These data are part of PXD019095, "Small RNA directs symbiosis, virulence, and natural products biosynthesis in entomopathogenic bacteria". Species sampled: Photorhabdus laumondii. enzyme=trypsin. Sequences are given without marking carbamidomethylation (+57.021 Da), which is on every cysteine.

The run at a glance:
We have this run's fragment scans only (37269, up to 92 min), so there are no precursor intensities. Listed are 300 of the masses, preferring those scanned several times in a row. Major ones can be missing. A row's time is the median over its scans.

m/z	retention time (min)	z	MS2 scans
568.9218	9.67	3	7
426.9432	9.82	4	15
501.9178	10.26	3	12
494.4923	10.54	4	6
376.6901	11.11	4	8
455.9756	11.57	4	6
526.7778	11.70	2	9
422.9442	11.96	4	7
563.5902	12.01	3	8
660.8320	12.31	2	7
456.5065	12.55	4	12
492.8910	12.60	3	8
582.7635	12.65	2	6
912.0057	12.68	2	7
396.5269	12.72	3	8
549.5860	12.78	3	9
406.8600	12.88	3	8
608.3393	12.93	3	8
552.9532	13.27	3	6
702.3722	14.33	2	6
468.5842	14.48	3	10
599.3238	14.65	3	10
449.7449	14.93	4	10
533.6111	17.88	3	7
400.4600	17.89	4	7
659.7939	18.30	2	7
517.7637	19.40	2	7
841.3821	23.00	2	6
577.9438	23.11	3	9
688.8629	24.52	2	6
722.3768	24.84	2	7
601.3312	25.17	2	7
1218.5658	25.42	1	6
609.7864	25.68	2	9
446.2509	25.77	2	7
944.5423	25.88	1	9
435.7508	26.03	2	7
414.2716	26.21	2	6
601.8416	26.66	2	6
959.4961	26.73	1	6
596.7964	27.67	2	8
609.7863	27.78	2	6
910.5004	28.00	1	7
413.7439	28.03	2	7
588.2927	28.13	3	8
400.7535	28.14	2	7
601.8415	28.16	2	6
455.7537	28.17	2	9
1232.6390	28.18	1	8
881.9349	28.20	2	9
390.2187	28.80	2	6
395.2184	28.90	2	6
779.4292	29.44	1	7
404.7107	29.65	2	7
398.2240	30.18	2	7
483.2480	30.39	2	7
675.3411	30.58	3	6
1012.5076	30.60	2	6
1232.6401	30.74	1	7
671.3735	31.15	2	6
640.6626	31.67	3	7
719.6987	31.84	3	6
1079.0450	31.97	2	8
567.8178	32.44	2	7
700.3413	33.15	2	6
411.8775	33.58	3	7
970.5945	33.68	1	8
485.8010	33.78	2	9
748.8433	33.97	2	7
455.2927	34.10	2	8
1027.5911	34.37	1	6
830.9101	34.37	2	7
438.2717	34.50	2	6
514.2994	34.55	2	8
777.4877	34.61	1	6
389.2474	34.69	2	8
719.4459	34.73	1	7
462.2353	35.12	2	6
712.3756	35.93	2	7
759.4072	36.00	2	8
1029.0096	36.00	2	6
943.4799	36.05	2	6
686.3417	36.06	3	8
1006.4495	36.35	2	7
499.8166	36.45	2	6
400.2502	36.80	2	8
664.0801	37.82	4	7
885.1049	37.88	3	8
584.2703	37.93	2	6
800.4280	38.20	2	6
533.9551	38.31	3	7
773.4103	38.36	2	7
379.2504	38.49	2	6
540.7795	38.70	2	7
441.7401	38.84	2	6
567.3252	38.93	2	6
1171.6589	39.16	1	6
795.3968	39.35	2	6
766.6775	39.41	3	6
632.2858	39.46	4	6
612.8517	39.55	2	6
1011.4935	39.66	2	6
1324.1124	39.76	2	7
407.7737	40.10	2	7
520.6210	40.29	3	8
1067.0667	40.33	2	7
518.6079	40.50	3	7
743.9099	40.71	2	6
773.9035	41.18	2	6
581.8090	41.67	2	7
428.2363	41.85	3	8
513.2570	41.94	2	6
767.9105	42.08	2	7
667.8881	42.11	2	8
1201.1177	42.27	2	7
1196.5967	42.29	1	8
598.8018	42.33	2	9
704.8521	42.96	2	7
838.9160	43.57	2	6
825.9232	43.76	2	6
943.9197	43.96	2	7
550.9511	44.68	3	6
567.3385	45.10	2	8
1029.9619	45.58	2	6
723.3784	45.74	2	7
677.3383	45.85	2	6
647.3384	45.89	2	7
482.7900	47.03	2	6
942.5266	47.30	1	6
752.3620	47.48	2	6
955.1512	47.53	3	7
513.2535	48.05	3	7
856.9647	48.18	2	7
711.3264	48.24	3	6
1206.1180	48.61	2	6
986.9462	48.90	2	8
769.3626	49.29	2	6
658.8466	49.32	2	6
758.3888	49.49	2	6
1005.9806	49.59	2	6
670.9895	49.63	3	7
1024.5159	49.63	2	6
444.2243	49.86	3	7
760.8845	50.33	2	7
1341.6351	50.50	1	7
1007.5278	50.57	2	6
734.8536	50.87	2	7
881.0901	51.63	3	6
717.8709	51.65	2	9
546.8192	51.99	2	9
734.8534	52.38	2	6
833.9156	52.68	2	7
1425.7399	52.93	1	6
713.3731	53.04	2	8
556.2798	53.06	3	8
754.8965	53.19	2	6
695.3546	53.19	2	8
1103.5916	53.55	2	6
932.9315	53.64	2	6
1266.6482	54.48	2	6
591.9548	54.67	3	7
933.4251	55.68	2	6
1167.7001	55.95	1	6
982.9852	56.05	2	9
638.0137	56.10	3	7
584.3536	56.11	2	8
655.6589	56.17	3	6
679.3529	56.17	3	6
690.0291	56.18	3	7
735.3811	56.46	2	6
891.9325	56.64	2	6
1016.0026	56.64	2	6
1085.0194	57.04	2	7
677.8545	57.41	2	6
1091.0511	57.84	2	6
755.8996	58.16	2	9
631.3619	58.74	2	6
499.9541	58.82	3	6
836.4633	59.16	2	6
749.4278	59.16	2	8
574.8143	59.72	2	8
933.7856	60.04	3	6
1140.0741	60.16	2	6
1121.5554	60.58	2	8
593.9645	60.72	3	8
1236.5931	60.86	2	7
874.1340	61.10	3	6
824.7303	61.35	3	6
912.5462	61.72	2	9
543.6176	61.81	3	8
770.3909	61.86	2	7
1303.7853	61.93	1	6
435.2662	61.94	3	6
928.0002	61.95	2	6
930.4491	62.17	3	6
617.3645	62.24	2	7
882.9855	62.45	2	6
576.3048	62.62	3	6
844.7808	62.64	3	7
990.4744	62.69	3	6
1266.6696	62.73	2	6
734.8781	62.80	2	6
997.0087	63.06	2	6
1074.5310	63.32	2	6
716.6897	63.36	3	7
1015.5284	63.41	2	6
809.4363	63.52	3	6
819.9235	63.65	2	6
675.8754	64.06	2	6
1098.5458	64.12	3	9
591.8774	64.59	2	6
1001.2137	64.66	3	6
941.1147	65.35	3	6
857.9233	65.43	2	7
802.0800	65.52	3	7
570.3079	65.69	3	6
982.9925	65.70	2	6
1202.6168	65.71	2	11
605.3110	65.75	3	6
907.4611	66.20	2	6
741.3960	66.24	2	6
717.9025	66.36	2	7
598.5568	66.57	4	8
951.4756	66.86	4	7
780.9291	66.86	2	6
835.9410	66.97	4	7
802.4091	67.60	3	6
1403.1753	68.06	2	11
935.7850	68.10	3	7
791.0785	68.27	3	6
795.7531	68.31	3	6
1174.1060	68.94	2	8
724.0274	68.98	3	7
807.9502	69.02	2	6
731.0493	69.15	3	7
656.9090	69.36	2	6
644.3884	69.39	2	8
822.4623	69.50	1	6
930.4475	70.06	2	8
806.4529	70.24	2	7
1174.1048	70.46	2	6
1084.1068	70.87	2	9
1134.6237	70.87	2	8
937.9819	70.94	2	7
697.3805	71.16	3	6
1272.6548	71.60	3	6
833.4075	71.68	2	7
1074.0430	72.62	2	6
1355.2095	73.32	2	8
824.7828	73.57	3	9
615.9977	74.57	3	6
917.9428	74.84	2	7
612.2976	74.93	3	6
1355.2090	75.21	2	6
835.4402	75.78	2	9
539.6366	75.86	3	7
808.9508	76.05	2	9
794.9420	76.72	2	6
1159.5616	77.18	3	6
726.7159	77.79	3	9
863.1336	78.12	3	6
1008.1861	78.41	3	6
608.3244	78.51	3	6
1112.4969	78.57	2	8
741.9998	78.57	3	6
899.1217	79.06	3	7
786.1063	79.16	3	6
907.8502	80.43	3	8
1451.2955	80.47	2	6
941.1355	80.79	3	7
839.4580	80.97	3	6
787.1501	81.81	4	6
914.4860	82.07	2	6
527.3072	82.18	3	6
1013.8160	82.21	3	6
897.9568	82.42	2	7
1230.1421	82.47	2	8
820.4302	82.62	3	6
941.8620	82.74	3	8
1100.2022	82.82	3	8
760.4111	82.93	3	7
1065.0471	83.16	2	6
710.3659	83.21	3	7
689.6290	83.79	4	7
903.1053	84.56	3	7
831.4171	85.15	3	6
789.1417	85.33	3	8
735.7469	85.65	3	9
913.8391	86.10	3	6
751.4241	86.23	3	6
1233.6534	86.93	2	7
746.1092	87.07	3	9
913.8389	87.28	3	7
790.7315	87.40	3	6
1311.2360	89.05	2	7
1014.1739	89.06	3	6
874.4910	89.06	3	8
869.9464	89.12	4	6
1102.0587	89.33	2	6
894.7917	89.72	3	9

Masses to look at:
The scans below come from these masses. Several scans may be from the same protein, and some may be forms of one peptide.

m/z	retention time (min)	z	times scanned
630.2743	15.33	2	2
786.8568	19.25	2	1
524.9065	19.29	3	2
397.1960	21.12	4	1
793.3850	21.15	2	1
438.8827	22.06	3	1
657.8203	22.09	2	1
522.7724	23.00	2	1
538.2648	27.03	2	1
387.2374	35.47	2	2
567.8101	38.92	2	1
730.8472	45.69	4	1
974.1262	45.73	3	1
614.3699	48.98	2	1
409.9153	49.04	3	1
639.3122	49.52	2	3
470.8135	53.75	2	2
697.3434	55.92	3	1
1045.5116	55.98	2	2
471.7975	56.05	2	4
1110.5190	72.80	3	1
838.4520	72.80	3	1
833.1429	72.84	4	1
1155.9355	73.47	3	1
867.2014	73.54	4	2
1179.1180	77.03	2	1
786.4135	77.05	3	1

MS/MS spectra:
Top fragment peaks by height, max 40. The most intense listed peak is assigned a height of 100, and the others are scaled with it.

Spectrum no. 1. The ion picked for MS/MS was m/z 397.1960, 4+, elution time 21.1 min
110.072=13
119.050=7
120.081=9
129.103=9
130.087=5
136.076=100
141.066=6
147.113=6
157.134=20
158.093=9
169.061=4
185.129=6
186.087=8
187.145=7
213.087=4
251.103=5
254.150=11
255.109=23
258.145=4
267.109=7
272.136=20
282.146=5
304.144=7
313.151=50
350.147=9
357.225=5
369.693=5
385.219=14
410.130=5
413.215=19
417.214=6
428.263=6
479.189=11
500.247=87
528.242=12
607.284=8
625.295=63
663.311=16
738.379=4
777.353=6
Potential peptides:
#1 DRIDYNALPDHEK [secure, 99%]
From: ribonucleoside-diphosphate reductase (nrdB, A0A6L9JP65)
Annotated peaks:
imm Y	136.076
b4	500.247
y5	625.295
y5++	313.151
b2-NH3	255.109
int(AL-CO)	157.134
b2	272.136
y3	413.215
b5	663.311
b3	385.219
imm H	110.072
y4	528.242
int(PDHE)	479.189
y1-H2O	129.103
int(PDH)	350.147
int(NA-CO)	158.093
int(NA)	186.087
y5-H2O	607.284
y5-H2O++	304.144
int(HE)	267.109
y1	147.113
b6	777.353
int(AL)	185.129
y6++	369.693
a3	357.225
y1-NH3	130.087
y2-H2O	258.145
int(PD)	213.087
y6	738.379

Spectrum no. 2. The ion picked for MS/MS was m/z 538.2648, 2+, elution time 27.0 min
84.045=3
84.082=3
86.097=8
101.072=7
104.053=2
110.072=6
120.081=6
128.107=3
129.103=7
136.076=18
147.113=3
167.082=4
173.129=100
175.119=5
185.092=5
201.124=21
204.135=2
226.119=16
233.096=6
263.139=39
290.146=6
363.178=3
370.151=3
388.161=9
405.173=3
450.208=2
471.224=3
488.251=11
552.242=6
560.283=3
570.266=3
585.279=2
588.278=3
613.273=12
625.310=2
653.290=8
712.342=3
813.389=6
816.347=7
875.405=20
Potential peptides:
#1 TVYSHPQPF [secure, 99%]
From: Bifunctional chorismate mutase/prephenate dehydratase (pheA, A0A6L9JQ60)
Annotated peaks:
a2	173.129
y2	263.139
b2	201.124
y7	875.405
imm Y	136.076
int(PQ)	226.119
y4	488.251
int(YSH)	388.161
imm Q	101.072
imm F	120.081
b7	813.389
imm H	110.072
int(YSH-H2O)	370.151
y6	712.342
imm Q-NH3	84.045
y4-NH3	471.224
b5	588.278
b5-H2O	570.266
a5	560.283
int(HPQ)	363.178
int(SHPQ)	450.208
y5	625.310

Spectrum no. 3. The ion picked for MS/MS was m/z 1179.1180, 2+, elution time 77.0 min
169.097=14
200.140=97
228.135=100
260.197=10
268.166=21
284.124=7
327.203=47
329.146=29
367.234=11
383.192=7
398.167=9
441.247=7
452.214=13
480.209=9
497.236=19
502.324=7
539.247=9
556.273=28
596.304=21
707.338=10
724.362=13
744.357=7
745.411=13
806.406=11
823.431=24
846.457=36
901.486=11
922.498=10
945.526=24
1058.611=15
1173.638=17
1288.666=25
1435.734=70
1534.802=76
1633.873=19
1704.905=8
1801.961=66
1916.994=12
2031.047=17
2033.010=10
Potential peptides:
#1 NIVNDPAVVFDDIVTNEEILK [secure, 99%]
From: ribonucleoside-diphosphate reductase (nrdB, A0A6L9JP65)
Annotated peaks:
b2	228.135
a2	200.140
y13	1534.802
y12	1435.734
y16	1801.961
b3	327.203
y7	846.457
int(VND)	329.146
b5	556.273
y11	1288.666
y8	945.526
b8	823.431
int(PAV)	268.166
y14	1633.873
y10	1173.638
y18	2031.047
y9	1058.611
int(PA)	169.097
y6	745.411
b7	724.362
y17	1916.994
int(PAVV)	367.234
b8-NH3	806.406
y16++	901.486
b9	922.498
y2	260.197
b7-NH3	707.338
int(NDPA)	398.167
b5-NH3	539.247
y15	1704.905
y4	502.324
int(DPAV)	383.192
int(DPA)	284.124
b4	441.247

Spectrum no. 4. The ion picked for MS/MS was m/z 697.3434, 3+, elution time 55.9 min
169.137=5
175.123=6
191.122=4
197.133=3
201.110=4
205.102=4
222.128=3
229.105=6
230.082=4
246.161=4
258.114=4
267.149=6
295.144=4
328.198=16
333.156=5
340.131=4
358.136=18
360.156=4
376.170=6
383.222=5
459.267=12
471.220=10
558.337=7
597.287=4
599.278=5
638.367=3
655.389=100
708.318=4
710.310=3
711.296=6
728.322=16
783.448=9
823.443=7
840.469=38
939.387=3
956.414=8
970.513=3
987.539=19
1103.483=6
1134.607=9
Potential peptides:
#1 NDQLQEPMFFGQPVNVAR [secure, 99%]
From: ribonucleoside-diphosphate reductase (nrdB, A0A6L9JP65)
Annotated peaks:
y6	655.389
y8	840.469
y9	987.539
b3	358.136
b6	728.322
y6++	328.198
y4	459.267
b4	471.220
y10	1134.607
y7	783.448
b8	956.414
y8-NH3	823.443
y5	558.337
b6-NH3	711.296
int(PMF)	376.170
int(FF-CO)	267.149
int(PM)	229.105
b9	1103.483
b5	599.278
int(FGQ)	333.156
int(PV-CO)	169.137
int(FF)	295.144
int(PMFFGQ)	708.318
int(QE)	258.114
int(FG)	205.102
int(PM-CO)	201.110
int(PV)	197.133
y9-NH3	970.513
b6-H2O	710.310
y6-NH3	638.367
b8-NH3	939.387

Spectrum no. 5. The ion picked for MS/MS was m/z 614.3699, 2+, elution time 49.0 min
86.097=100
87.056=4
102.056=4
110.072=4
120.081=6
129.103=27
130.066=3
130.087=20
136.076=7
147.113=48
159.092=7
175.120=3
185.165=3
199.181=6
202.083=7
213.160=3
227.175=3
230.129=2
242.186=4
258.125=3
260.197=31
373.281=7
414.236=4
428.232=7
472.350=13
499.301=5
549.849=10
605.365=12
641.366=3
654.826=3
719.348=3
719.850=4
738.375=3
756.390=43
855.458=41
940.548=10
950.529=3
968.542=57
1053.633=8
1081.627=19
Potential peptides:
#1 ERELLDVLIK [secure, 99%]
From: Bifunctional chorismate mutase/prephenate dehydratase (pheA, A0A6L9JQ60)
Annotated peaks:
imm L/I	86.097
b8	968.542
y1	147.113
b6	756.390
b7	855.458
y2	260.197
y1-H2O	129.103
y1-NH3	130.087
b9	1081.627
y4	472.350
parent-H2O++	605.365
y9++	549.849
a8	940.548
a9	1053.633
b7++	428.232
y3	373.281
int(LL-CO)	199.181
a1	102.056
y2-H2O	242.186
b6-H2O	738.375
b8-H2O	950.529
int(VL)	213.160
int(LL)	227.175
int(VL-CO)	185.165
b5	641.366

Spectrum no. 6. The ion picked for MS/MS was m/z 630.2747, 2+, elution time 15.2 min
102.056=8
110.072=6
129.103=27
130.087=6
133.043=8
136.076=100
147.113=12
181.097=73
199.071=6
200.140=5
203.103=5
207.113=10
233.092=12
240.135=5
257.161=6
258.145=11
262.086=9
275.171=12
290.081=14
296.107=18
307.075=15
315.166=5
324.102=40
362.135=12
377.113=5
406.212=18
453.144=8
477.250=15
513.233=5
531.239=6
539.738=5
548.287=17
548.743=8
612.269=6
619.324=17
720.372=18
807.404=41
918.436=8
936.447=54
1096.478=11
Potential peptides:
#1 YCESTAAAMQK [secure, 99%]
From: Bifunctional chorismate mutase/prephenate dehydratase (pheA, A0A6L9JQ60)
Annotated peaks:
imm Y	136.076
y9	936.447
y8	807.404
b2	324.102
y1-H2O	129.103
y3	406.212
a2	296.107
y7	720.372
y6	619.324
y5	548.287
y4	477.250
int(CE)	290.081
y1	147.113
y2	275.171
y2-NH3	258.145
y10	1096.478
int(CE-CO)	262.086
imm E	102.056
b3	453.144
y9-H2O	918.436
imm C(cam)	133.043
y10++	548.743
y1-NH3	130.087
y2-H2O	257.161
int(CES)	377.113
int(TAAA)	315.166
y10-H2O++	539.738

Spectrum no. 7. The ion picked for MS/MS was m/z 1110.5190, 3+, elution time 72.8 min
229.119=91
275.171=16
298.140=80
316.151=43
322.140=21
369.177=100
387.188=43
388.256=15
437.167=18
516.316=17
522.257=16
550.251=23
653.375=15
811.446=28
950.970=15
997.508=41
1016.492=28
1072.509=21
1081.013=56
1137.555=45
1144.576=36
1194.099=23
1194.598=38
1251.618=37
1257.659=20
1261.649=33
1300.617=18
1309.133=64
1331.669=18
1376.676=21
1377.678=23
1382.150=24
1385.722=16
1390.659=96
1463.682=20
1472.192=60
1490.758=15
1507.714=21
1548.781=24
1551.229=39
Potential peptides:
#1 DISAYYDDLIEMTNHYQLFGEGTHQIAGK [secure, 99%]
From: ribonucleoside-diphosphate reductase (nrdB, A0A6L9JP65)
Annotated peaks:
b4-H2O	369.177
y24++	1390.659
b2	229.119
b3-H2O	298.140
y23++	1309.133
y25++	1472.192
y19++	1081.013
y20++	1137.555
b3	316.151
b4	387.188
y10	997.508
y27++	1551.229
y21++ M+1	1194.598
y22++	1251.618
y11	1144.576
y8	811.446
y18++	1016.492
y14	1548.781
y24-NH3++	1382.150
b5	550.251
y21++	1194.099
int(SAY)	322.140
y26++	1507.714
y19-NH3++	1072.509
y25-NH3++	1463.682
y12	1257.659
y23-NH3++	1300.617
y5	516.316
y3	275.171
y13	1385.722
a5	522.257
y4	388.256
y17++	950.970
y6	653.375

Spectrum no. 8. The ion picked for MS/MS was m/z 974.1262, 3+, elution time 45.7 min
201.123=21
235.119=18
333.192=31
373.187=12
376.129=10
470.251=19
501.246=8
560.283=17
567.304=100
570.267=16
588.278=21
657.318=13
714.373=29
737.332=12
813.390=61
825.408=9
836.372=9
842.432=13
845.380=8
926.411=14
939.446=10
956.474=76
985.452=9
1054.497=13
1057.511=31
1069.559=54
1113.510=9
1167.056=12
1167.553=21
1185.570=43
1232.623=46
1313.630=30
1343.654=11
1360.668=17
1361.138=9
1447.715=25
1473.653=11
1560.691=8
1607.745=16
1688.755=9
Compared with scan 2, this peptide measures about 1844.84 Da heavier. The peaks in common include that scan's b2, b5 and b7.
Potential peptides:
#1 TVYSHPQPFQQCSQYINQFPHWK [secure, 99%]
From: Bifunctional chorismate mutase/prephenate dehydratase (pheA, A0A6L9JQ60)
Annotated peaks:
y4	567.304
y7	956.474
b7	813.390
y8	1069.559
y9	1232.623
b10	1185.570
y2	333.192
b9	1057.511
b11	1313.630
y5	714.373
y11	1447.715
b2	201.123
b10-H2O	1167.553
b5	588.278
y3	470.251
int(HP)	235.119
a5	560.283
b5-H2O	570.267
y12	1607.745
b15++	926.411
y6	842.432
y16++	1054.497
b11++	657.318
y18++	1167.056
b12++	737.332
int(QPF)	373.187
y10-NH3	1343.654
b12	1473.653
y7-NH3	939.446
int(QCS)	376.129
b14	1688.755
y6-NH3	825.408
b14-NH3++	836.372
int(QPFQ)	501.246
b13	1560.691

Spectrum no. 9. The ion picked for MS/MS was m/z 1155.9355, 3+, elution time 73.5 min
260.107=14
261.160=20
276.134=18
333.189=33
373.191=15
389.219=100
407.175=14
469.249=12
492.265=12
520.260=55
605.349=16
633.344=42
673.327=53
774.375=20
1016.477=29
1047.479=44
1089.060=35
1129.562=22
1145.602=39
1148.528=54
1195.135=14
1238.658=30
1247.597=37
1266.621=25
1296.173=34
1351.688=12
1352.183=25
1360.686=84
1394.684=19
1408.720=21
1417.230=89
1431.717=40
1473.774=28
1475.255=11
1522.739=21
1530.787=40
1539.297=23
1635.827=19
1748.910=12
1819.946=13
Potential peptides:
#1 LFQMIIEDSVLTQQALLQQHLNQTPQDSAR [secure, 99%]
From: Bifunctional chorismate mutase/prephenate dehydratase (pheA, A0A6L9JQ60)
Annotated peaks:
b3	389.219
y25++	1417.230
y24++	1360.686
b4	520.260
y6	673.327
b5	633.344
y27-NH3++	1530.787
y20++	1145.602
y19++	1089.060
y23++	1296.173
y3	333.189
y22++	1238.658
y9	1016.477
y26++	1473.774
y11	1266.621
y24-NH3++	1352.183
y27++	1539.297
y10	1129.562
y13	1522.739
y25-NH3++	1408.720
y7	774.375
b2	261.160
y14	1635.827
y12	1394.684
int(FQ)	276.134
a5	605.349
int(QMI)	373.191
y21++	1195.135
int(QM)	260.107
int(FQM)	407.175
y16	1819.946
a4	492.265
y24-H2O++	1351.688
y15	1748.910

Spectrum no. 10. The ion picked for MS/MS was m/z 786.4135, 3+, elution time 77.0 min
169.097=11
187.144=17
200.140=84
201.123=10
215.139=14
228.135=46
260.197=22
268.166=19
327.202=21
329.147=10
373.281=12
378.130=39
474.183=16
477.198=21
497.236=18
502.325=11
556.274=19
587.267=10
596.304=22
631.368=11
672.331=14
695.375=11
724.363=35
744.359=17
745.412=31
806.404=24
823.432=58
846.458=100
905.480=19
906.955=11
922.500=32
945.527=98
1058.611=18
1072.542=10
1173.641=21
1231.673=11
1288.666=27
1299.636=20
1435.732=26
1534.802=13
Same neutral mass as scan 3, in a different charge state and at about the same time. Recurring here: that scan's y6, y7, y8, y9, y10, y11, y12 and y13.
Potential peptides:
#1 NIVNDPAVVFDDIVTNEEILK [secure, 99%]
From: ribonucleoside-diphosphate reductase (nrdB, A0A6L9JP65)
Annotated peaks:
y7	846.458
y8	945.527
a2	200.140
b8	823.432
b2	228.135
int(FDD)	378.130
b7	724.363
b9	922.500
y6	745.412
y11	1288.666
y12	1435.732
b8-NH3	806.404
y2	260.197
b3	327.202
int(VFDD)	477.198
y10	1173.641
int(PAV)	268.166
b5	556.274
b9-NH3	905.480
y9	1058.611
y3++	187.144
int(TNEE)	474.183
y13	1534.802
y3	373.281
y4	502.325
y5	631.368
int(PA)	169.097
int(VT)	201.123
int(VND)	329.147

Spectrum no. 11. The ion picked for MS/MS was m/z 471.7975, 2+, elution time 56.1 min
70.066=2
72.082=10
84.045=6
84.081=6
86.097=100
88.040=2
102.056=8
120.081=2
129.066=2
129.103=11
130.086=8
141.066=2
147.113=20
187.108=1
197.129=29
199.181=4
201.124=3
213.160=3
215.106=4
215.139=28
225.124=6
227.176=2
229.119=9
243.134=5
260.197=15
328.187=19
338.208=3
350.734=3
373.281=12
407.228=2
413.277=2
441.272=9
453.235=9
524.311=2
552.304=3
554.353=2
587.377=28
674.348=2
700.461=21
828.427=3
Relative to scan 5, the neutral mass is about 285.14 Da lighter. Shared peaks include scan 5's y1, y2 and y3.
Potential peptides:
#1 ELLDVLIK [secure, 99%]
From: Bifunctional chorismate mutase/prephenate dehydratase (pheA, A0A6L9JQ60)
Annotated peaks:
imm L/I	86.097
y5	587.377
a2	215.139
y6	700.461
y1	147.113
int(LDV)	328.187
y2	260.197
y3	373.281
y1-H2O	129.103
imm V	72.082
int(LLDV)	441.272
int(LD)	229.119
b4-H2O	453.235
a1	102.056
y1-NH3	130.086
b2-H2O	225.124
imm E-H2O	84.045
imm K-NH3	84.081
b2	243.134
int(DV)	215.106
int(LL-CO)	199.181
y6++	350.734
b3-H2O	338.208
int(LD-CO)	201.124
b5-H2O	552.304
int(VL)	213.160
int(LL)	227.176
imm D	88.040
int(DV-CO)	187.108

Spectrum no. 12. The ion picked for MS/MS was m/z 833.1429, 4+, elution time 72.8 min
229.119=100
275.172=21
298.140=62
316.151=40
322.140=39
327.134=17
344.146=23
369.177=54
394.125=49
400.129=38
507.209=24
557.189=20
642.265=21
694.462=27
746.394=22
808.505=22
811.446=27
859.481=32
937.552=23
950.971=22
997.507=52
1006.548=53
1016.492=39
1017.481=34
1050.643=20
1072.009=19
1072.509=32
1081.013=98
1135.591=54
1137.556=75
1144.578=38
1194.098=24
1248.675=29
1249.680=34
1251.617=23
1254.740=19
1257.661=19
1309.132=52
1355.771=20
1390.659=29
The same neutral mass as scan 7, in a different charge state and at about the same time. Shared peaks include that scan's y17++, y18++, y19++, y20++, y21++, y22++, y23++ and y24++.
Potential peptides:
#1 DISAYYDDLIEMTNHYQLFGEGTHQIAGK [secure, 99%]
From: ribonucleoside-diphosphate reductase (nrdB, A0A6L9JP65)
Annotated peaks:
b2	229.119
y19++	1081.013
y20++	1137.556
b3-H2O	298.140
b4-H2O	369.177
y23++	1309.132
y10	997.507
int(YDD)	394.125
b3	316.151
y18++	1016.492
int(SAY)	322.140
y11	1144.578
y19-NH3++	1072.509
y24++	1390.659
y8	811.446
int(YDDL)	507.209
y21++	1194.098
int(DDL)	344.146
y22++	1251.617
y17++	950.971
y3	275.172
int(YYDD)	557.189
y12	1257.661
y19-H2O++	1072.009
int(YY)	327.134
Apparently also in the isolation window: ECQLEFLDEILEK [z=2] - y6 746.394, y7 859.481, y8 1006.548, y9 1135.591, y10 1248.675

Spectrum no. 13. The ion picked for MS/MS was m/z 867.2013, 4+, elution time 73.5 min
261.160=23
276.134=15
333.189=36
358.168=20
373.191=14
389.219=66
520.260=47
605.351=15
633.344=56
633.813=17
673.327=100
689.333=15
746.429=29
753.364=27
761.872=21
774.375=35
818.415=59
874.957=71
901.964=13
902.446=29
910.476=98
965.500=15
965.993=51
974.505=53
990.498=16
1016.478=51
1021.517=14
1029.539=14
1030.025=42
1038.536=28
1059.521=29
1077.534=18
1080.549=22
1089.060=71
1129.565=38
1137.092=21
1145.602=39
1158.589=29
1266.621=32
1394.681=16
The same neutral mass as scan 9, in a different charge state and at about the same time. Recurring here: that scan's y6, y7, y9, y10, y11, y12, y19++ and y20++.
Potential peptides:
#1 LFQMIIEDSVLTQQALLQQHLNQTPQDSAR [secure, 99%]
From: Bifunctional chorismate mutase/prephenate dehydratase (pheA, A0A6L9JQ60)
Annotated peaks:
y6	673.327
y16++	910.476
y19++	1089.060
y15++	874.957
b3	389.219
y14++	818.415
b5	633.344
y17++	974.505
y17-NH3++	965.993
y9	1016.478
b4	520.260
y18-NH3++	1030.025
y20++	1145.602
y10	1129.565
y3	333.189
y7	774.375
y11	1266.621
b6	746.429
b9-H2O	1059.521
b10-H2O	1158.589
y18++	1038.536
y13-NH3++	753.364
b2	261.160
y19-NH3++	1080.549
y13++	761.872
y20-NH3++	1137.092
int(TQQ)	358.168
b9	1077.534
y11++	633.813
y12	1394.681
b8	990.498
y12-NH3++	689.333
a5	605.351
y17-H2O++	965.500
int(FQ)	276.134
y18-H2O++	1029.539
int(QMI)	373.191
y16-NH3++	901.964

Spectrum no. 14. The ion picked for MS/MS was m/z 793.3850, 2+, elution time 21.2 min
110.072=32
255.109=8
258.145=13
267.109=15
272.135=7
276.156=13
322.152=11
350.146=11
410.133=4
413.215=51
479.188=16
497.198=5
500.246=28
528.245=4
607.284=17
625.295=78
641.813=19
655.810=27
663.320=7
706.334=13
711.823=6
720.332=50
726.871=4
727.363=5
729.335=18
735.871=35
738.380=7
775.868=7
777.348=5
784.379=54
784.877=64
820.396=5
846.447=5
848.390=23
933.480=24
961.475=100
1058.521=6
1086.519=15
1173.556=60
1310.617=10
The same neutral mass as scan 1, in a different charge state and at about the same time. Recurring here: scan 1's b2, b4, b6, y3, y4, y5 and y6.
Potential peptides:
#1 DRIDYNALPDHEK [secure, 99%]
From: ribonucleoside-diphosphate reductase (nrdB, A0A6L9JP65)
Annotated peaks:
b8	961.475
y5	625.295
parent-NH3++	784.877
b10	1173.556
parent-H2O++	784.379
y3	413.215
b12++	720.332
y12++	735.871
imm H	110.072
b4	500.246
b11++	655.810
a8	933.480
b7	848.390
y5-H2O	607.284
int(PDHE)	479.188
y9	1086.519
int(HE)	267.109
y2-H2O	258.145
y2	276.156
int(PDH)	350.146
b11	1310.617
b2-NH3	255.109
y6	738.380
b2	272.135
b9	1058.521
b12-NH3++	711.823
a7	820.396
y12-NH3++	727.363
b6	777.348
y12-H2O++	726.871
y4	528.245

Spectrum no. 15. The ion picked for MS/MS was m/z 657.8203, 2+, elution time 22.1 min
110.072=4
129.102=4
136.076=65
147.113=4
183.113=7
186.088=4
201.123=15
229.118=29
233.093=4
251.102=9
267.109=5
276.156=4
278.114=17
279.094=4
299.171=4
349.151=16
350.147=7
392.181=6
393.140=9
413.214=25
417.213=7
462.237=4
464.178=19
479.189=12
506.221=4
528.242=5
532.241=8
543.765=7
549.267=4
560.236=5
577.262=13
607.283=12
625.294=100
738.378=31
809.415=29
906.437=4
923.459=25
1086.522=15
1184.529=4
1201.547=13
Relative to scan 1, the neutral mass is about 271.13 Da lighter. Shared peaks include that scan's y1, y3, y4, y5 and y6. Moved by the same mass: that scan's b4 to 229.118 (b2 here), b5 to 392.181 (b3 here), b6 to 506.221 (b4 here).
Potential peptides:
#1 IDYNALPDHEK [secure, 99%]
From: ribonucleoside-diphosphate reductase (nrdB, A0A6L9JP65)
Annotated peaks:
y5	625.294
imm Y	136.076
y6	738.378
y7	809.415
b2	229.118
y3	413.214
y8	923.459
int(DYNA)	464.178
int(YN)	278.114
int(YNA)	349.151
y9	1086.522
a2	201.123
y10	1201.547
b5	577.262
y5-H2O	607.283
int(PDHE)	479.189
int(DYN)	393.140
int(DY-CO)	251.102
int(PDH)	350.147
y9++	543.765
b3	392.181
int(HE)	267.109
y4	528.242
b5-NH3	560.236
y2	276.156
a5	549.267
y1	147.113
y10-NH3	1184.529
imm H	110.072
y8-NH3	906.437
int(NAL)	299.171
int(DY)	279.094
int(NA)	186.088
y1-H2O	129.102
y8++	462.237
b4	506.221

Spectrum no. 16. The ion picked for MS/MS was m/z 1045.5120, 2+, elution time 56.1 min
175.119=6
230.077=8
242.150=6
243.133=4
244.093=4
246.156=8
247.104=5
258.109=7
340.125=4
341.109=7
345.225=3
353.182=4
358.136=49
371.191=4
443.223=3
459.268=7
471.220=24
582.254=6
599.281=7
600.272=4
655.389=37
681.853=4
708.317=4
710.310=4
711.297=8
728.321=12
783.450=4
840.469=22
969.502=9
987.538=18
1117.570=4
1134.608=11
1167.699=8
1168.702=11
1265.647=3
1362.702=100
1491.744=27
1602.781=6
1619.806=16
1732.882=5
Same neutral mass as scan 4, in a different charge state and at about the same time. Shared peaks include that scan's b5, b6, y4, y6, y7, y8, y9 and y10.
Potential peptides:
#1 NDQLQEPMFFGQPVNVAR [secure, 99%]
From: ribonucleoside-diphosphate reductase (nrdB, A0A6L9JP65)
Annotated peaks:
y12	1362.702
b3	358.136
y6	655.389
y13	1491.744
b4	471.220
y8	840.469
y9	987.538
y14	1619.806
b6	728.321
y10	1134.608
y2	246.156
b6-NH3	711.297
b2	230.077
b5	599.281
y4	459.268
b3-NH3	341.109
int(QE)	258.109
y1	175.119
int(QL)	242.150
b5-NH3	582.254
y14-NH3	1602.781
y15	1732.882
int(PMFFGQ)	708.317
b3-H2O	340.125
int(DQ)	244.093
b6-H2O	710.310
y10-NH3	1117.570
y7	783.450
int(LQE)	371.191
int(LQE-H2O)	353.182
y12++	681.853
y11	1265.647
y3	345.225
a4	443.223

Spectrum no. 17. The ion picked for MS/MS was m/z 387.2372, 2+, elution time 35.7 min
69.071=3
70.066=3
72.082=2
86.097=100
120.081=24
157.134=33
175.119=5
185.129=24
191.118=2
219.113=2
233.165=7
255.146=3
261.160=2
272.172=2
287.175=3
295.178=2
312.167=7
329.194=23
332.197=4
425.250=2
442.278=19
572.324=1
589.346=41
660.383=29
Potential peptides:
#1 IAFLGPR [secure, 99%]
From: Bifunctional chorismate mutase/prephenate dehydratase (pheA, A0A6L9JQ60)
Annotated peaks:
imm L/I	86.097
y5	589.346
a2	157.134
y6	660.383
b2	185.129
imm F	120.081
y3	329.194
y4	442.278
int(FL-CO)	233.165
y3-NH3	312.167
y1	175.119
b3	332.197
imm P	70.066
y2-NH3	255.146
y2	272.172
y4-NH3	425.250
int(FL)	261.160
y5++	295.178
int(AF-CO)	191.118
int(AF)	219.113
y5-NH3	572.324

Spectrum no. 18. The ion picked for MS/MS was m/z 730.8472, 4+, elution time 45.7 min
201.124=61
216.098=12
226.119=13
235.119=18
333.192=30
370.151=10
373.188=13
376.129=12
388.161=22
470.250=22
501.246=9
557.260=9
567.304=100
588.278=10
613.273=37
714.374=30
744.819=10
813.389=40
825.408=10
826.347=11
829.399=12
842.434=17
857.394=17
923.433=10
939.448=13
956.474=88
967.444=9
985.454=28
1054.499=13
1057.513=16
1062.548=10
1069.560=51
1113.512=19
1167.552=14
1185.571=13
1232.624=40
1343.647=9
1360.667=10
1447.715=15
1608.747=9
Same neutral mass as scan 8, in a different charge state and at about the same time. Recurring here: that scan's y4, y5, y6, y7, y8, y9, y11 and y16++.
Potential peptides:
#1 TVYSHPQPFQQCSQYINQFPHWK [secure, 99%]
From: Bifunctional chorismate mutase/prephenate dehydratase (pheA, A0A6L9JQ60)
Annotated peaks:
y4	567.304
y7	956.474
b2	201.124
y8	1069.560
b7	813.389
y9	1232.624
y2	333.192
y5	714.374
int(YSH)	388.161
y3	470.250
int(HP)	235.119
y6	842.434
b9	1057.513
y11	1447.715
b10-H2O	1167.552
y7-NH3	939.448
int(QPF)	373.188
y16++	1054.499
b10	1185.571
int(PQ)	226.119
int(SQ)	216.098
int(QCS)	376.129
y14-H2O++	923.433
b5	588.278
int(YSH-H2O)	370.151
y6-NH3	825.408
y10-NH3	1343.647
int(QPFQ)	501.246

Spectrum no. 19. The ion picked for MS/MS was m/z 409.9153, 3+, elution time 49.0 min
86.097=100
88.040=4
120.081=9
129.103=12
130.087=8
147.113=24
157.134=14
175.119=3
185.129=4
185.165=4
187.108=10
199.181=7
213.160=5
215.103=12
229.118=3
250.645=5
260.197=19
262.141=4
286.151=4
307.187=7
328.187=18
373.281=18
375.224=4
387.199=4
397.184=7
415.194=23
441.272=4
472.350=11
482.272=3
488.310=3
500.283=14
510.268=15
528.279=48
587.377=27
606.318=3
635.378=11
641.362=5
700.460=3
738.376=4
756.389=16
The same neutral mass as scan 5, at another charge and at about the same time. Shared peaks include scan 5's b5, b6, y1, y2, y3 and y4.
Potential peptides:
#1 ERELLDVLIK [secure, 99%]
From: Bifunctional chorismate mutase/prephenate dehydratase (pheA, A0A6L9JQ60)
Annotated peaks:
imm L/I	86.097
b4	528.279
y5	587.377
y1	147.113
b3	415.194
y2	260.197
int(LDV)	328.187
y3	373.281
b6	756.389
b4-H2O	510.268
a4	500.283
int(DV)	215.103
y1-H2O	129.103
y4	472.350
int(DV-CO)	187.108
y1-NH3	130.087
b3-H2O	397.184
b5	641.362
int(VL)	213.160
int(VL-CO)	185.165
a3	387.199
b6-H2O	738.376
imm D	88.040
int(LLDV)	441.272
b2	286.151
int(LD)	229.118
y6	700.460

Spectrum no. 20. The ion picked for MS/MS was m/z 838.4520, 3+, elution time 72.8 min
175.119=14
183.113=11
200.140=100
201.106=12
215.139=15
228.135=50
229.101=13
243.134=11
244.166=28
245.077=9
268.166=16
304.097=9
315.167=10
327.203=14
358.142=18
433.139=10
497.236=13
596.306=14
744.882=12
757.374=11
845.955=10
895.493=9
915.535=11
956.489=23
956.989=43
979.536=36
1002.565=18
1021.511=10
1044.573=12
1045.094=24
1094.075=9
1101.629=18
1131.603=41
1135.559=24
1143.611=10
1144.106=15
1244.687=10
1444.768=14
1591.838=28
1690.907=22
Compared with scan 3, this peptide measures about 156.11 Da heavier. Shared peaks include that scan's b2 and b3. Shifted by that mass: that scan's y7 to 1002.565 (y8 here), y8 to 1101.629 (y9 here), y11 to 1444.768 (y12 here), y12 to 1591.838 (y13 here), y13 to 1690.907 (y14 here).
Potential peptides:
#1 NIVNDPAVVFDDIVTNEEILKR [probable, 90%]
From: ribonucleoside-diphosphate reductase (nrdB, A0A6L9JP65)
Annotated peaks:
a2	200.140
b2	228.135
y17++	979.536
y13	1591.838
y14	1690.907
y9	1101.629
y8	1002.565
int(PAV)	268.166
y20++ M+1	1144.106
int(EI-CO)	215.139
b3	327.203
y12	1444.768
y1	175.119
int(EI)	243.134
y14++	845.955
y20++	1143.611
int(VTN)	315.167
y19++	1094.075
y15++	895.493

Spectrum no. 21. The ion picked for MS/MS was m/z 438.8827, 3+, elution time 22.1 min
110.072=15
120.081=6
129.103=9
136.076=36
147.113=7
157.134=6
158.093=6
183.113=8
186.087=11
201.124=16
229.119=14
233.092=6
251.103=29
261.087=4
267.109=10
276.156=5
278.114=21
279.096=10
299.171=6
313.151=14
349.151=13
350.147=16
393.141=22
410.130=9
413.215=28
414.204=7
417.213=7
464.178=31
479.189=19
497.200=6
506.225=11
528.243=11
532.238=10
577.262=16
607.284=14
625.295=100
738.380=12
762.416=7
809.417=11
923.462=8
Same neutral mass as scan 15, in a different charge state and at about the same time. Recurring here: scan 15's y1, y2, y3, y4, y5, y6, y7 and y8.
Potential peptides:
#1 IDYNALPDHEK [secure, 99%]
From: ribonucleoside-diphosphate reductase (nrdB, A0A6L9JP65)
Annotated peaks:
y5	625.295
imm Y	136.076
int(DYNA)	464.178
int(DY-CO)	251.103
y3	413.215
int(DYN)	393.141
int(YN)	278.114
int(PDHE)	479.189
a2	201.124
b5	577.262
int(PDH)	350.147
imm H	110.072
y5-H2O	607.284
y5++	313.151
b2	229.119
int(YNA)	349.151
y6	738.380
int(NA)	186.087
y7	809.417
y4	528.243
b4	506.225
int(HE)	267.109
int(DY)	279.096
y1-H2O	129.103
y8	923.462
y1	147.113
int(NAL)	299.171
int(NA-CO)	158.093
y2	276.156

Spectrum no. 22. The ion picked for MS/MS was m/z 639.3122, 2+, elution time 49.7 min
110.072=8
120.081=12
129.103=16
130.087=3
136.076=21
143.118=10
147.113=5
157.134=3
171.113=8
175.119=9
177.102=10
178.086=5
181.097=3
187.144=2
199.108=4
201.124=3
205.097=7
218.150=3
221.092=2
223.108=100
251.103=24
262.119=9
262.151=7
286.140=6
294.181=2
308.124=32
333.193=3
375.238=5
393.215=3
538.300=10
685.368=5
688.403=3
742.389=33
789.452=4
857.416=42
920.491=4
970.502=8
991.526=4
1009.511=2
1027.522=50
Potential peptides:
#1 SYGLDGFYISR [secure, 99%]
From: Bifunctional chorismate mutase/prephenate dehydratase (pheA, A0A6L9JQ60)
Annotated peaks:
a2	223.108
y9	1027.522
y7	857.416
y6	742.389
b3	308.124
b2	251.103
imm Y	136.076
imm F	120.081
y4	538.300
int(GL-CO)	143.118
int(GF-CO)	177.102
y1	175.119
y8	970.502
int(GL)	171.113
int(GF)	205.097
y2	262.151
int(GLD)	286.140
y5	685.368
y3	375.238
int(IS)	201.124
y9-H2O	1009.511
int(YG)	221.092

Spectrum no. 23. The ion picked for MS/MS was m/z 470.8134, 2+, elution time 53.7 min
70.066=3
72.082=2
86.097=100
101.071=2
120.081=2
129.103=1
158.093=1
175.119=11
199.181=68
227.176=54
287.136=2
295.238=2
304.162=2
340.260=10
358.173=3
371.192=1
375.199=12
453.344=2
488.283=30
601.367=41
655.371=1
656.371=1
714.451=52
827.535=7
Potential peptides:
#1 LLILLAER [secure, 99%]
From: Bifunctional chorismate mutase/prephenate dehydratase (pheA, A0A6L9JQ60)
Annotated peaks:
imm L/I	86.097
a2	199.181
b2	227.176
y6	714.451
y5	601.367
y4	488.283
y3	375.199
y1	175.119
b3	340.260
y7	827.535
y3-NH3	358.173
y2	304.162
y2-NH3	287.136
b4	453.344
y1-NH3	158.093

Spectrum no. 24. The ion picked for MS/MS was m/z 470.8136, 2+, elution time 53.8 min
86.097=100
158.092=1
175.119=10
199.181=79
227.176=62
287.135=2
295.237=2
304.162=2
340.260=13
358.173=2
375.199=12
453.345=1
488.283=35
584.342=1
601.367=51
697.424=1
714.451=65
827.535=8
The same precursor as scan 23 and at about the same time. Recurring here: scan 23's b4, y1, y2, y3, y4, y5, y6 and y7.
Potential peptides:
#1 LLILLAER [secure, 99%]
From: Bifunctional chorismate mutase/prephenate dehydratase (pheA, A0A6L9JQ60)
Annotated peaks:
imm L/I	86.097
a2	199.181
y6	714.451
b2	227.176
y5	601.367
y4	488.283
b3	340.260
y3	375.199
y1	175.119
y7	827.535
y3-NH3	358.173
y2	304.162
y2-NH3	287.135
y6-NH3	697.424
b4	453.345
y5-NH3	584.342
y1-NH3	158.092

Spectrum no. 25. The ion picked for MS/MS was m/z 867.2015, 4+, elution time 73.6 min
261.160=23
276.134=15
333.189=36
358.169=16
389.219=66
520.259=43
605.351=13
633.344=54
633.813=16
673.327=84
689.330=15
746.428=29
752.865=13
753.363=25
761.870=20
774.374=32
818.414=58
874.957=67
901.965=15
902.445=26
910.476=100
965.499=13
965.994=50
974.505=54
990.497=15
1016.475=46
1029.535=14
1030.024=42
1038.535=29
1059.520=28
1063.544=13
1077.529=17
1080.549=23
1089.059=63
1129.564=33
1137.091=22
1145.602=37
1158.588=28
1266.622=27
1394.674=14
Same precursor as scan 13 and at about the same time. Recurring here: scan 13's y13++, y14++, y15++, y16++, y17++, y18++, y19++ and y20++.
Potential peptides:
#1 LFQMIIEDSVLTQQALLQQHLNQTPQDSAR [secure, 99%]
From: Bifunctional chorismate mutase/prephenate dehydratase (pheA, A0A6L9JQ60)
Annotated peaks:
y16++	910.476
y6	673.327
y15++	874.957
b3	389.219
y19++	1089.059
y14++	818.414
y17++	974.505
b5	633.344
y17-NH3++	965.994
y9	1016.475
b4	520.259
y18-NH3++	1030.024
y20++	1145.602
y3	333.189
y10	1129.564
y7	774.374
y18++	1038.535
b6	746.428
b9-H2O	1059.520
b10-H2O	1158.588
y11	1266.622
y13-NH3++	753.363
b2	261.160
y19-NH3++	1080.549
y20-NH3++	1137.091
y13++	761.870
b9	1077.529
y11++	633.813
int(TQQ)	358.169
b8	990.497
y16-NH3++	901.965
int(FQ)	276.134
y12-NH3++	689.330
y18-H2O++	1029.535
y12	1394.674
y13-H2O++	752.865
y17-H2O++	965.499
a5	605.351

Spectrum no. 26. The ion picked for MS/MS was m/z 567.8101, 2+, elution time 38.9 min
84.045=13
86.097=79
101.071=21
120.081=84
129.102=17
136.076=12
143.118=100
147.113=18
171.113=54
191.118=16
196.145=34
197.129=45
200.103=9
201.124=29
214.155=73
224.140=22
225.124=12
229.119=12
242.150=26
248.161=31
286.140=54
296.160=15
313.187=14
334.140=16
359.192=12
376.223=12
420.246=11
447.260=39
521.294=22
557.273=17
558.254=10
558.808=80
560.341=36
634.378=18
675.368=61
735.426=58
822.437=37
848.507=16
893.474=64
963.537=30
Potential peptides:
#1 QLAFDIAQTK [secure, 99%]
From: Bifunctional chorismate mutase/prephenate dehydratase (pheA, A0A6L9JQ60)
Annotated peaks:
imm F	120.081
parent-H2O++	558.808
imm L/I	86.097
a2	214.155
y8	893.474
y6	675.368
y4	447.260
y7	822.437
y5	560.341
y2	248.161
int(DI-CO)	201.124
b2	242.150
b2-H2O	224.140
a1	101.071
y1	147.113
b5-H2O	557.273
y1-H2O	129.102
int(AFD)	334.140
b3-NH3	296.160
b3	313.187
imm Q-NH3	84.045
y3-NH3	359.192
y3	376.223
int(DI)	229.119
b2-NH3	225.124
b5-NH3	558.254
int(AQ)	200.103
Apparently also in the isolation window: GLDITITTTAK [z=2] - b2 171.113, b3 286.140, y4 420.246, y5 521.294, y6 634.378, y7 735.426, y8 848.507, y9 963.537

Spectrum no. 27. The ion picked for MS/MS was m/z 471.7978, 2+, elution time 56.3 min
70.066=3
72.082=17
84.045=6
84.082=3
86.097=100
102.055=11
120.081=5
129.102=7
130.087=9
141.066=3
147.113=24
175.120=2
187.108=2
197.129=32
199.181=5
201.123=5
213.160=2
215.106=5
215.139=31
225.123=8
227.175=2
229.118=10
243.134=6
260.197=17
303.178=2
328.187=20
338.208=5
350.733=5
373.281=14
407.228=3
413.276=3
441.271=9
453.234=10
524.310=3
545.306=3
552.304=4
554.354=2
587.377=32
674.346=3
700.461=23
Same precursor as scan 11 and at about the same time. Recurring here: scan 11's b2, y1, y2, y3, y5, y6 and y6++.
Potential peptides:
#1 ELLDVLIK [secure, 99%]
From: Bifunctional chorismate mutase/prephenate dehydratase (pheA, A0A6L9JQ60)
Annotated peaks:
imm L/I	86.097
y5	587.377
a2	215.139
y1	147.113
y6	700.461
int(LDV)	328.187
y2	260.197
imm V	72.082
y3	373.281
a1	102.055
int(LD)	229.118
b4-H2O	453.234
y1-NH3	130.087
int(LLDV)	441.271
b2-H2O	225.123
y1-H2O	129.102
b2	243.134
imm E-H2O	84.045
int(LL-CO)	199.181
b3-H2O	338.208
int(DV)	215.106
int(LD-CO)	201.123
y6++	350.733
b5-H2O	552.304
imm K-NH3	84.082
int(LL)	227.175
int(VL)	213.160
int(DV-CO)	187.108

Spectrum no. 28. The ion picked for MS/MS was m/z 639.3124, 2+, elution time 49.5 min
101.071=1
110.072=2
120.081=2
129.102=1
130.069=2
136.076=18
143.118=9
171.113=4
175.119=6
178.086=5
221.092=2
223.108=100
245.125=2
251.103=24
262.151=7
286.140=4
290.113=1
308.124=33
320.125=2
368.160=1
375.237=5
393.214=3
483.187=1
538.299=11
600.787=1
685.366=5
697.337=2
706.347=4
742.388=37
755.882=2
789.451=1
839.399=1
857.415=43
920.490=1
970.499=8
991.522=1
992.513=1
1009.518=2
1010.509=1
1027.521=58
Same precursor as scan 22 and at about the same time. Recurring here: that scan's y2, y3, y4, y5, y6, y7, y8 and y9.
Potential peptides:
#1 SYGLDGFYISR [secure, 99%]
From: Bifunctional chorismate mutase/prephenate dehydratase (pheA, A0A6L9JQ60)
Annotated peaks:
a2	223.108
y9	1027.521
y7	857.415
y6	742.388
b3	308.124
b2	251.103
imm Y	136.076
y4	538.299
int(GL-CO)	143.118
y8	970.499
y2	262.151
y1	175.119
y5	685.366
y3	375.237
int(GL)	171.113
int(GLD)	286.140
int(YG)	221.092
y9-H2O	1009.518
imm F	120.081
y2-NH3	245.125
int(DGF)	320.125
int(GFY)	368.160
b3-H2O	290.113
y7-H2O	839.399
int(DGFY)	483.187
y9-H2O M+1	1010.509

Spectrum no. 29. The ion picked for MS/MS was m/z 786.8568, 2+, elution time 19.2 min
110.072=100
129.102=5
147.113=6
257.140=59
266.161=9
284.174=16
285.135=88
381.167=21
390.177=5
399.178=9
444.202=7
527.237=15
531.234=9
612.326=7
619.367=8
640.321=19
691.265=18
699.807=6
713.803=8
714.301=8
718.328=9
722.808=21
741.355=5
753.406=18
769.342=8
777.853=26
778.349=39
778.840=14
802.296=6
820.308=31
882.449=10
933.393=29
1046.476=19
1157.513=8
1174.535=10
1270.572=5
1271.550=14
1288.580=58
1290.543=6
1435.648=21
Potential peptides:
#1 HFNQLIECSCHK [secure, 99%]
From: Bifunctional chorismate mutase/prephenate dehydratase (pheA, A0A6L9JQ60)
Annotated peaks:
imm H	110.072
b2	285.135
a2	257.140
y10	1288.580
parent-NH3++	778.349
y6	820.308
y7	933.393
parent-H2O++	777.853
y11	1435.648
b3-H2O	381.167
y8	1046.476
b5	640.321
y5	691.265
b6	753.406
y2	284.174
b4	527.237
parent-NH3++ M+1	778.840
y9	1174.535
b7	882.449
y4	531.234
y11++	718.328
y2-H2O	266.161
b3	399.178
b11++ M+1	714.301
b11++	713.803
y9-NH3	1157.513
y3	444.202
a5	612.326
y6-H2O	802.296
y1	147.113
int(FNQ)	390.177
y1-H2O	129.102
y10-H2O	1270.572

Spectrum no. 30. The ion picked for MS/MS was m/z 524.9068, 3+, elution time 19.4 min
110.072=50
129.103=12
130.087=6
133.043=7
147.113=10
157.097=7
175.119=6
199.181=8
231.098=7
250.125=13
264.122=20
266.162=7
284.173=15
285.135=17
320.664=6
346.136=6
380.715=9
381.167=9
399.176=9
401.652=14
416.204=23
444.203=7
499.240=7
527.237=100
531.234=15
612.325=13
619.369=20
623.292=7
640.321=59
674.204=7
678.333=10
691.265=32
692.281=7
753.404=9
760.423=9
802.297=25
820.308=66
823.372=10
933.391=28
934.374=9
The same neutral mass as scan 29, in a different charge state and at about the same time. Recurring here: scan 29's b6, y1, y2, y3, y4, y5, y6 and y7.
Potential peptides:
#1 HFNQLIECSCHK [secure, 99%]
From: Bifunctional chorismate mutase/prephenate dehydratase (pheA, A0A6L9JQ60)
Annotated peaks:
b4	527.237
y6	820.308
b5	640.321
imm H	110.072
y5	691.265
y7	933.391
y6-H2O	802.297
b4++	264.122
b2	285.135
y2	284.173
y4	531.234
y6-H2O++	401.652
a5	612.325
y1-H2O	129.103
y1	147.113
b3	399.176
b6	753.404
b3-H2O	381.167
y3	444.203
a4	499.240
y2-H2O	266.162
b5-NH3	623.292
imm C(cam)	133.043
b5++	320.664
y5++	346.136
y1-NH3	130.087

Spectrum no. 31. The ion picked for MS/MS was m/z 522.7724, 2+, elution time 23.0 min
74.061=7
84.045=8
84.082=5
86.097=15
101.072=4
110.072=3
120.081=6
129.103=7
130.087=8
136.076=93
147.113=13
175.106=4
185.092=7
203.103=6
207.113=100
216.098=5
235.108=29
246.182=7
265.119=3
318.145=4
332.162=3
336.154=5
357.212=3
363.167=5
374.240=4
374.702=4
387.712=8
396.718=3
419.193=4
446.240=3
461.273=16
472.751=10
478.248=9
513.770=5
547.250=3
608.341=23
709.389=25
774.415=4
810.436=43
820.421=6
Potential peptides:
#1 AYTTFSQVK [secure, 99%]
From: ribonucleoside-diphosphate reductase (nrdB, A0A6L9JP65)
Annotated peaks:
a2	207.113
imm Y	136.076
y7	810.436
b2	235.108
y6	709.389
y5	608.341
y4	461.273
y1	147.113
y8-H2O++	478.248
imm Q-NH3	84.045
y1-NH3	130.087
y1-H2O	129.103
y2	246.182
imm T	74.061
int(TT-H2O)	185.092
int(TT)	203.103
imm F	120.081
int(SQ)	216.098
parent-H2O++	513.770
imm K-NH3	84.082
int(FSQ)	363.167
b3	336.154
imm Q	101.072
b3-H2O	318.145
int(TT-CO)	175.106
y3	374.240
b4-H2O	419.193
int(YT)	265.119
y7-H2O++	396.718
y3-NH3	357.212

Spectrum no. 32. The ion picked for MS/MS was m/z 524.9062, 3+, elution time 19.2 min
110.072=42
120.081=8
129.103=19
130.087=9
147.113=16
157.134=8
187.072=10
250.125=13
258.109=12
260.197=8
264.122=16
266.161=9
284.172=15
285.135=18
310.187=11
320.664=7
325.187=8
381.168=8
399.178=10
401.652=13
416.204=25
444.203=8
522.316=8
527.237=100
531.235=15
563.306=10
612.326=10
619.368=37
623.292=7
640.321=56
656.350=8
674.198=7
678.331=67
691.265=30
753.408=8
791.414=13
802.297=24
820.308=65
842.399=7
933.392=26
Same precursor as scan 30 and at about the same time. Shared peaks include that scan's b6, y1, y2, y3, y4, y5, y6 and y7.
Potential peptides:
#1 HFNQLIECSCHK [secure, 99%]
From: Bifunctional chorismate mutase/prephenate dehydratase (pheA, A0A6L9JQ60)
Annotated peaks:
b4	527.237
y6	820.308
b5	640.321
imm H	110.072
y5	691.265
y7	933.392
y6-H2O	802.297
y1-H2O	129.103
b2	285.135
y1	147.113
b4++	264.122
y4	531.235
y2	284.172
y6-H2O++	401.652
a5	612.326
b3	399.178
y1-NH3	130.087
y2-H2O	266.161
b6	753.408
b3-H2O	381.168
imm F	120.081
y3	444.203
b5-NH3	623.292
b5++	320.664

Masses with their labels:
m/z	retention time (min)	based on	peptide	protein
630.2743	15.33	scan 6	YCESTAAAMQK	pheA
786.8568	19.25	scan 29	HFNQLIECSCHK	pheA
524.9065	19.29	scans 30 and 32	HFNQLIECSCHK	pheA
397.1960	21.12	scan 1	DRIDYNALPDHEK	nrdB
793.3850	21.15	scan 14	DRIDYNALPDHEK	nrdB
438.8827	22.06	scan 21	IDYNALPDHEK	nrdB
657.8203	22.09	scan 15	IDYNALPDHEK	nrdB
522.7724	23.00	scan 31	AYTTFSQVK	nrdB
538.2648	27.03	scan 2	TVYSHPQPF	pheA
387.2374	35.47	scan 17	IAFLGPR	pheA
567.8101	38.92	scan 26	QLAFDIAQTK	pheA
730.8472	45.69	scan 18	TVYSHPQPFQQCSQYINQFPHWK	pheA
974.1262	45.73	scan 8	TVYSHPQPFQQCSQYINQFPHWK	pheA
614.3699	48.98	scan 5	ERELLDVLIK	pheA
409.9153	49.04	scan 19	ERELLDVLIK	pheA
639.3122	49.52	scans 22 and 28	SYGLDGFYISR	pheA
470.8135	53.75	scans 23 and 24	LLILLAER	pheA
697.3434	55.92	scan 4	NDQLQEPMFFGQPVNVAR	nrdB
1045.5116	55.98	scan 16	NDQLQEPMFFGQPVNVAR	nrdB
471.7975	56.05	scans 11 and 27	ELLDVLIK	pheA
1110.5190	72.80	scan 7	DISAYYDDLIEMTNHYQLFGEGTHQIAGK	nrdB
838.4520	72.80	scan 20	NIVNDPAVVFDDIVTNEEILKR	nrdB
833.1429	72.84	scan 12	DISAYYDDLIEMTNHYQLFGEGTHQIAGK	nrdB
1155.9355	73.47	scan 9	LFQMIIEDSVLTQQALLQQHLNQTPQDSAR	pheA
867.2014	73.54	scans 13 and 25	LFQMIIEDSVLTQQALLQQHLNQTPQDSAR	pheA
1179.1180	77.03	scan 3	NIVNDPAVVFDDIVTNEEILK	nrdB
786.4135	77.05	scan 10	NIVNDPAVVFDDIVTNEEILK	nrdB

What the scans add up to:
- Scans 1, 3, 4, 7, 10, 12, 14, 15, 16, 20, 21 and 31: 7 peptides of ribonucleoside-diphosphate reductase (nrdB, A0A6L9JP65). These scans cover residues 2-28, 59-71, 129-150 and 153-181 of its 376 residues.
- Scans 2, 5, 6, 8, 9, 11, 13, 17, 18, 19, 22, 23, 24, 25, 26, 27, 28, 29, 30 and 32: 11 peptides of Bifunctional chorismate mutase/prephenate dehydratase (pheA, A0A6L9JQ60). These scans cover residues 20-27, 29-38, 51-60, 64-111, 126-137, 204-226 and 229-239 of its 385 residues.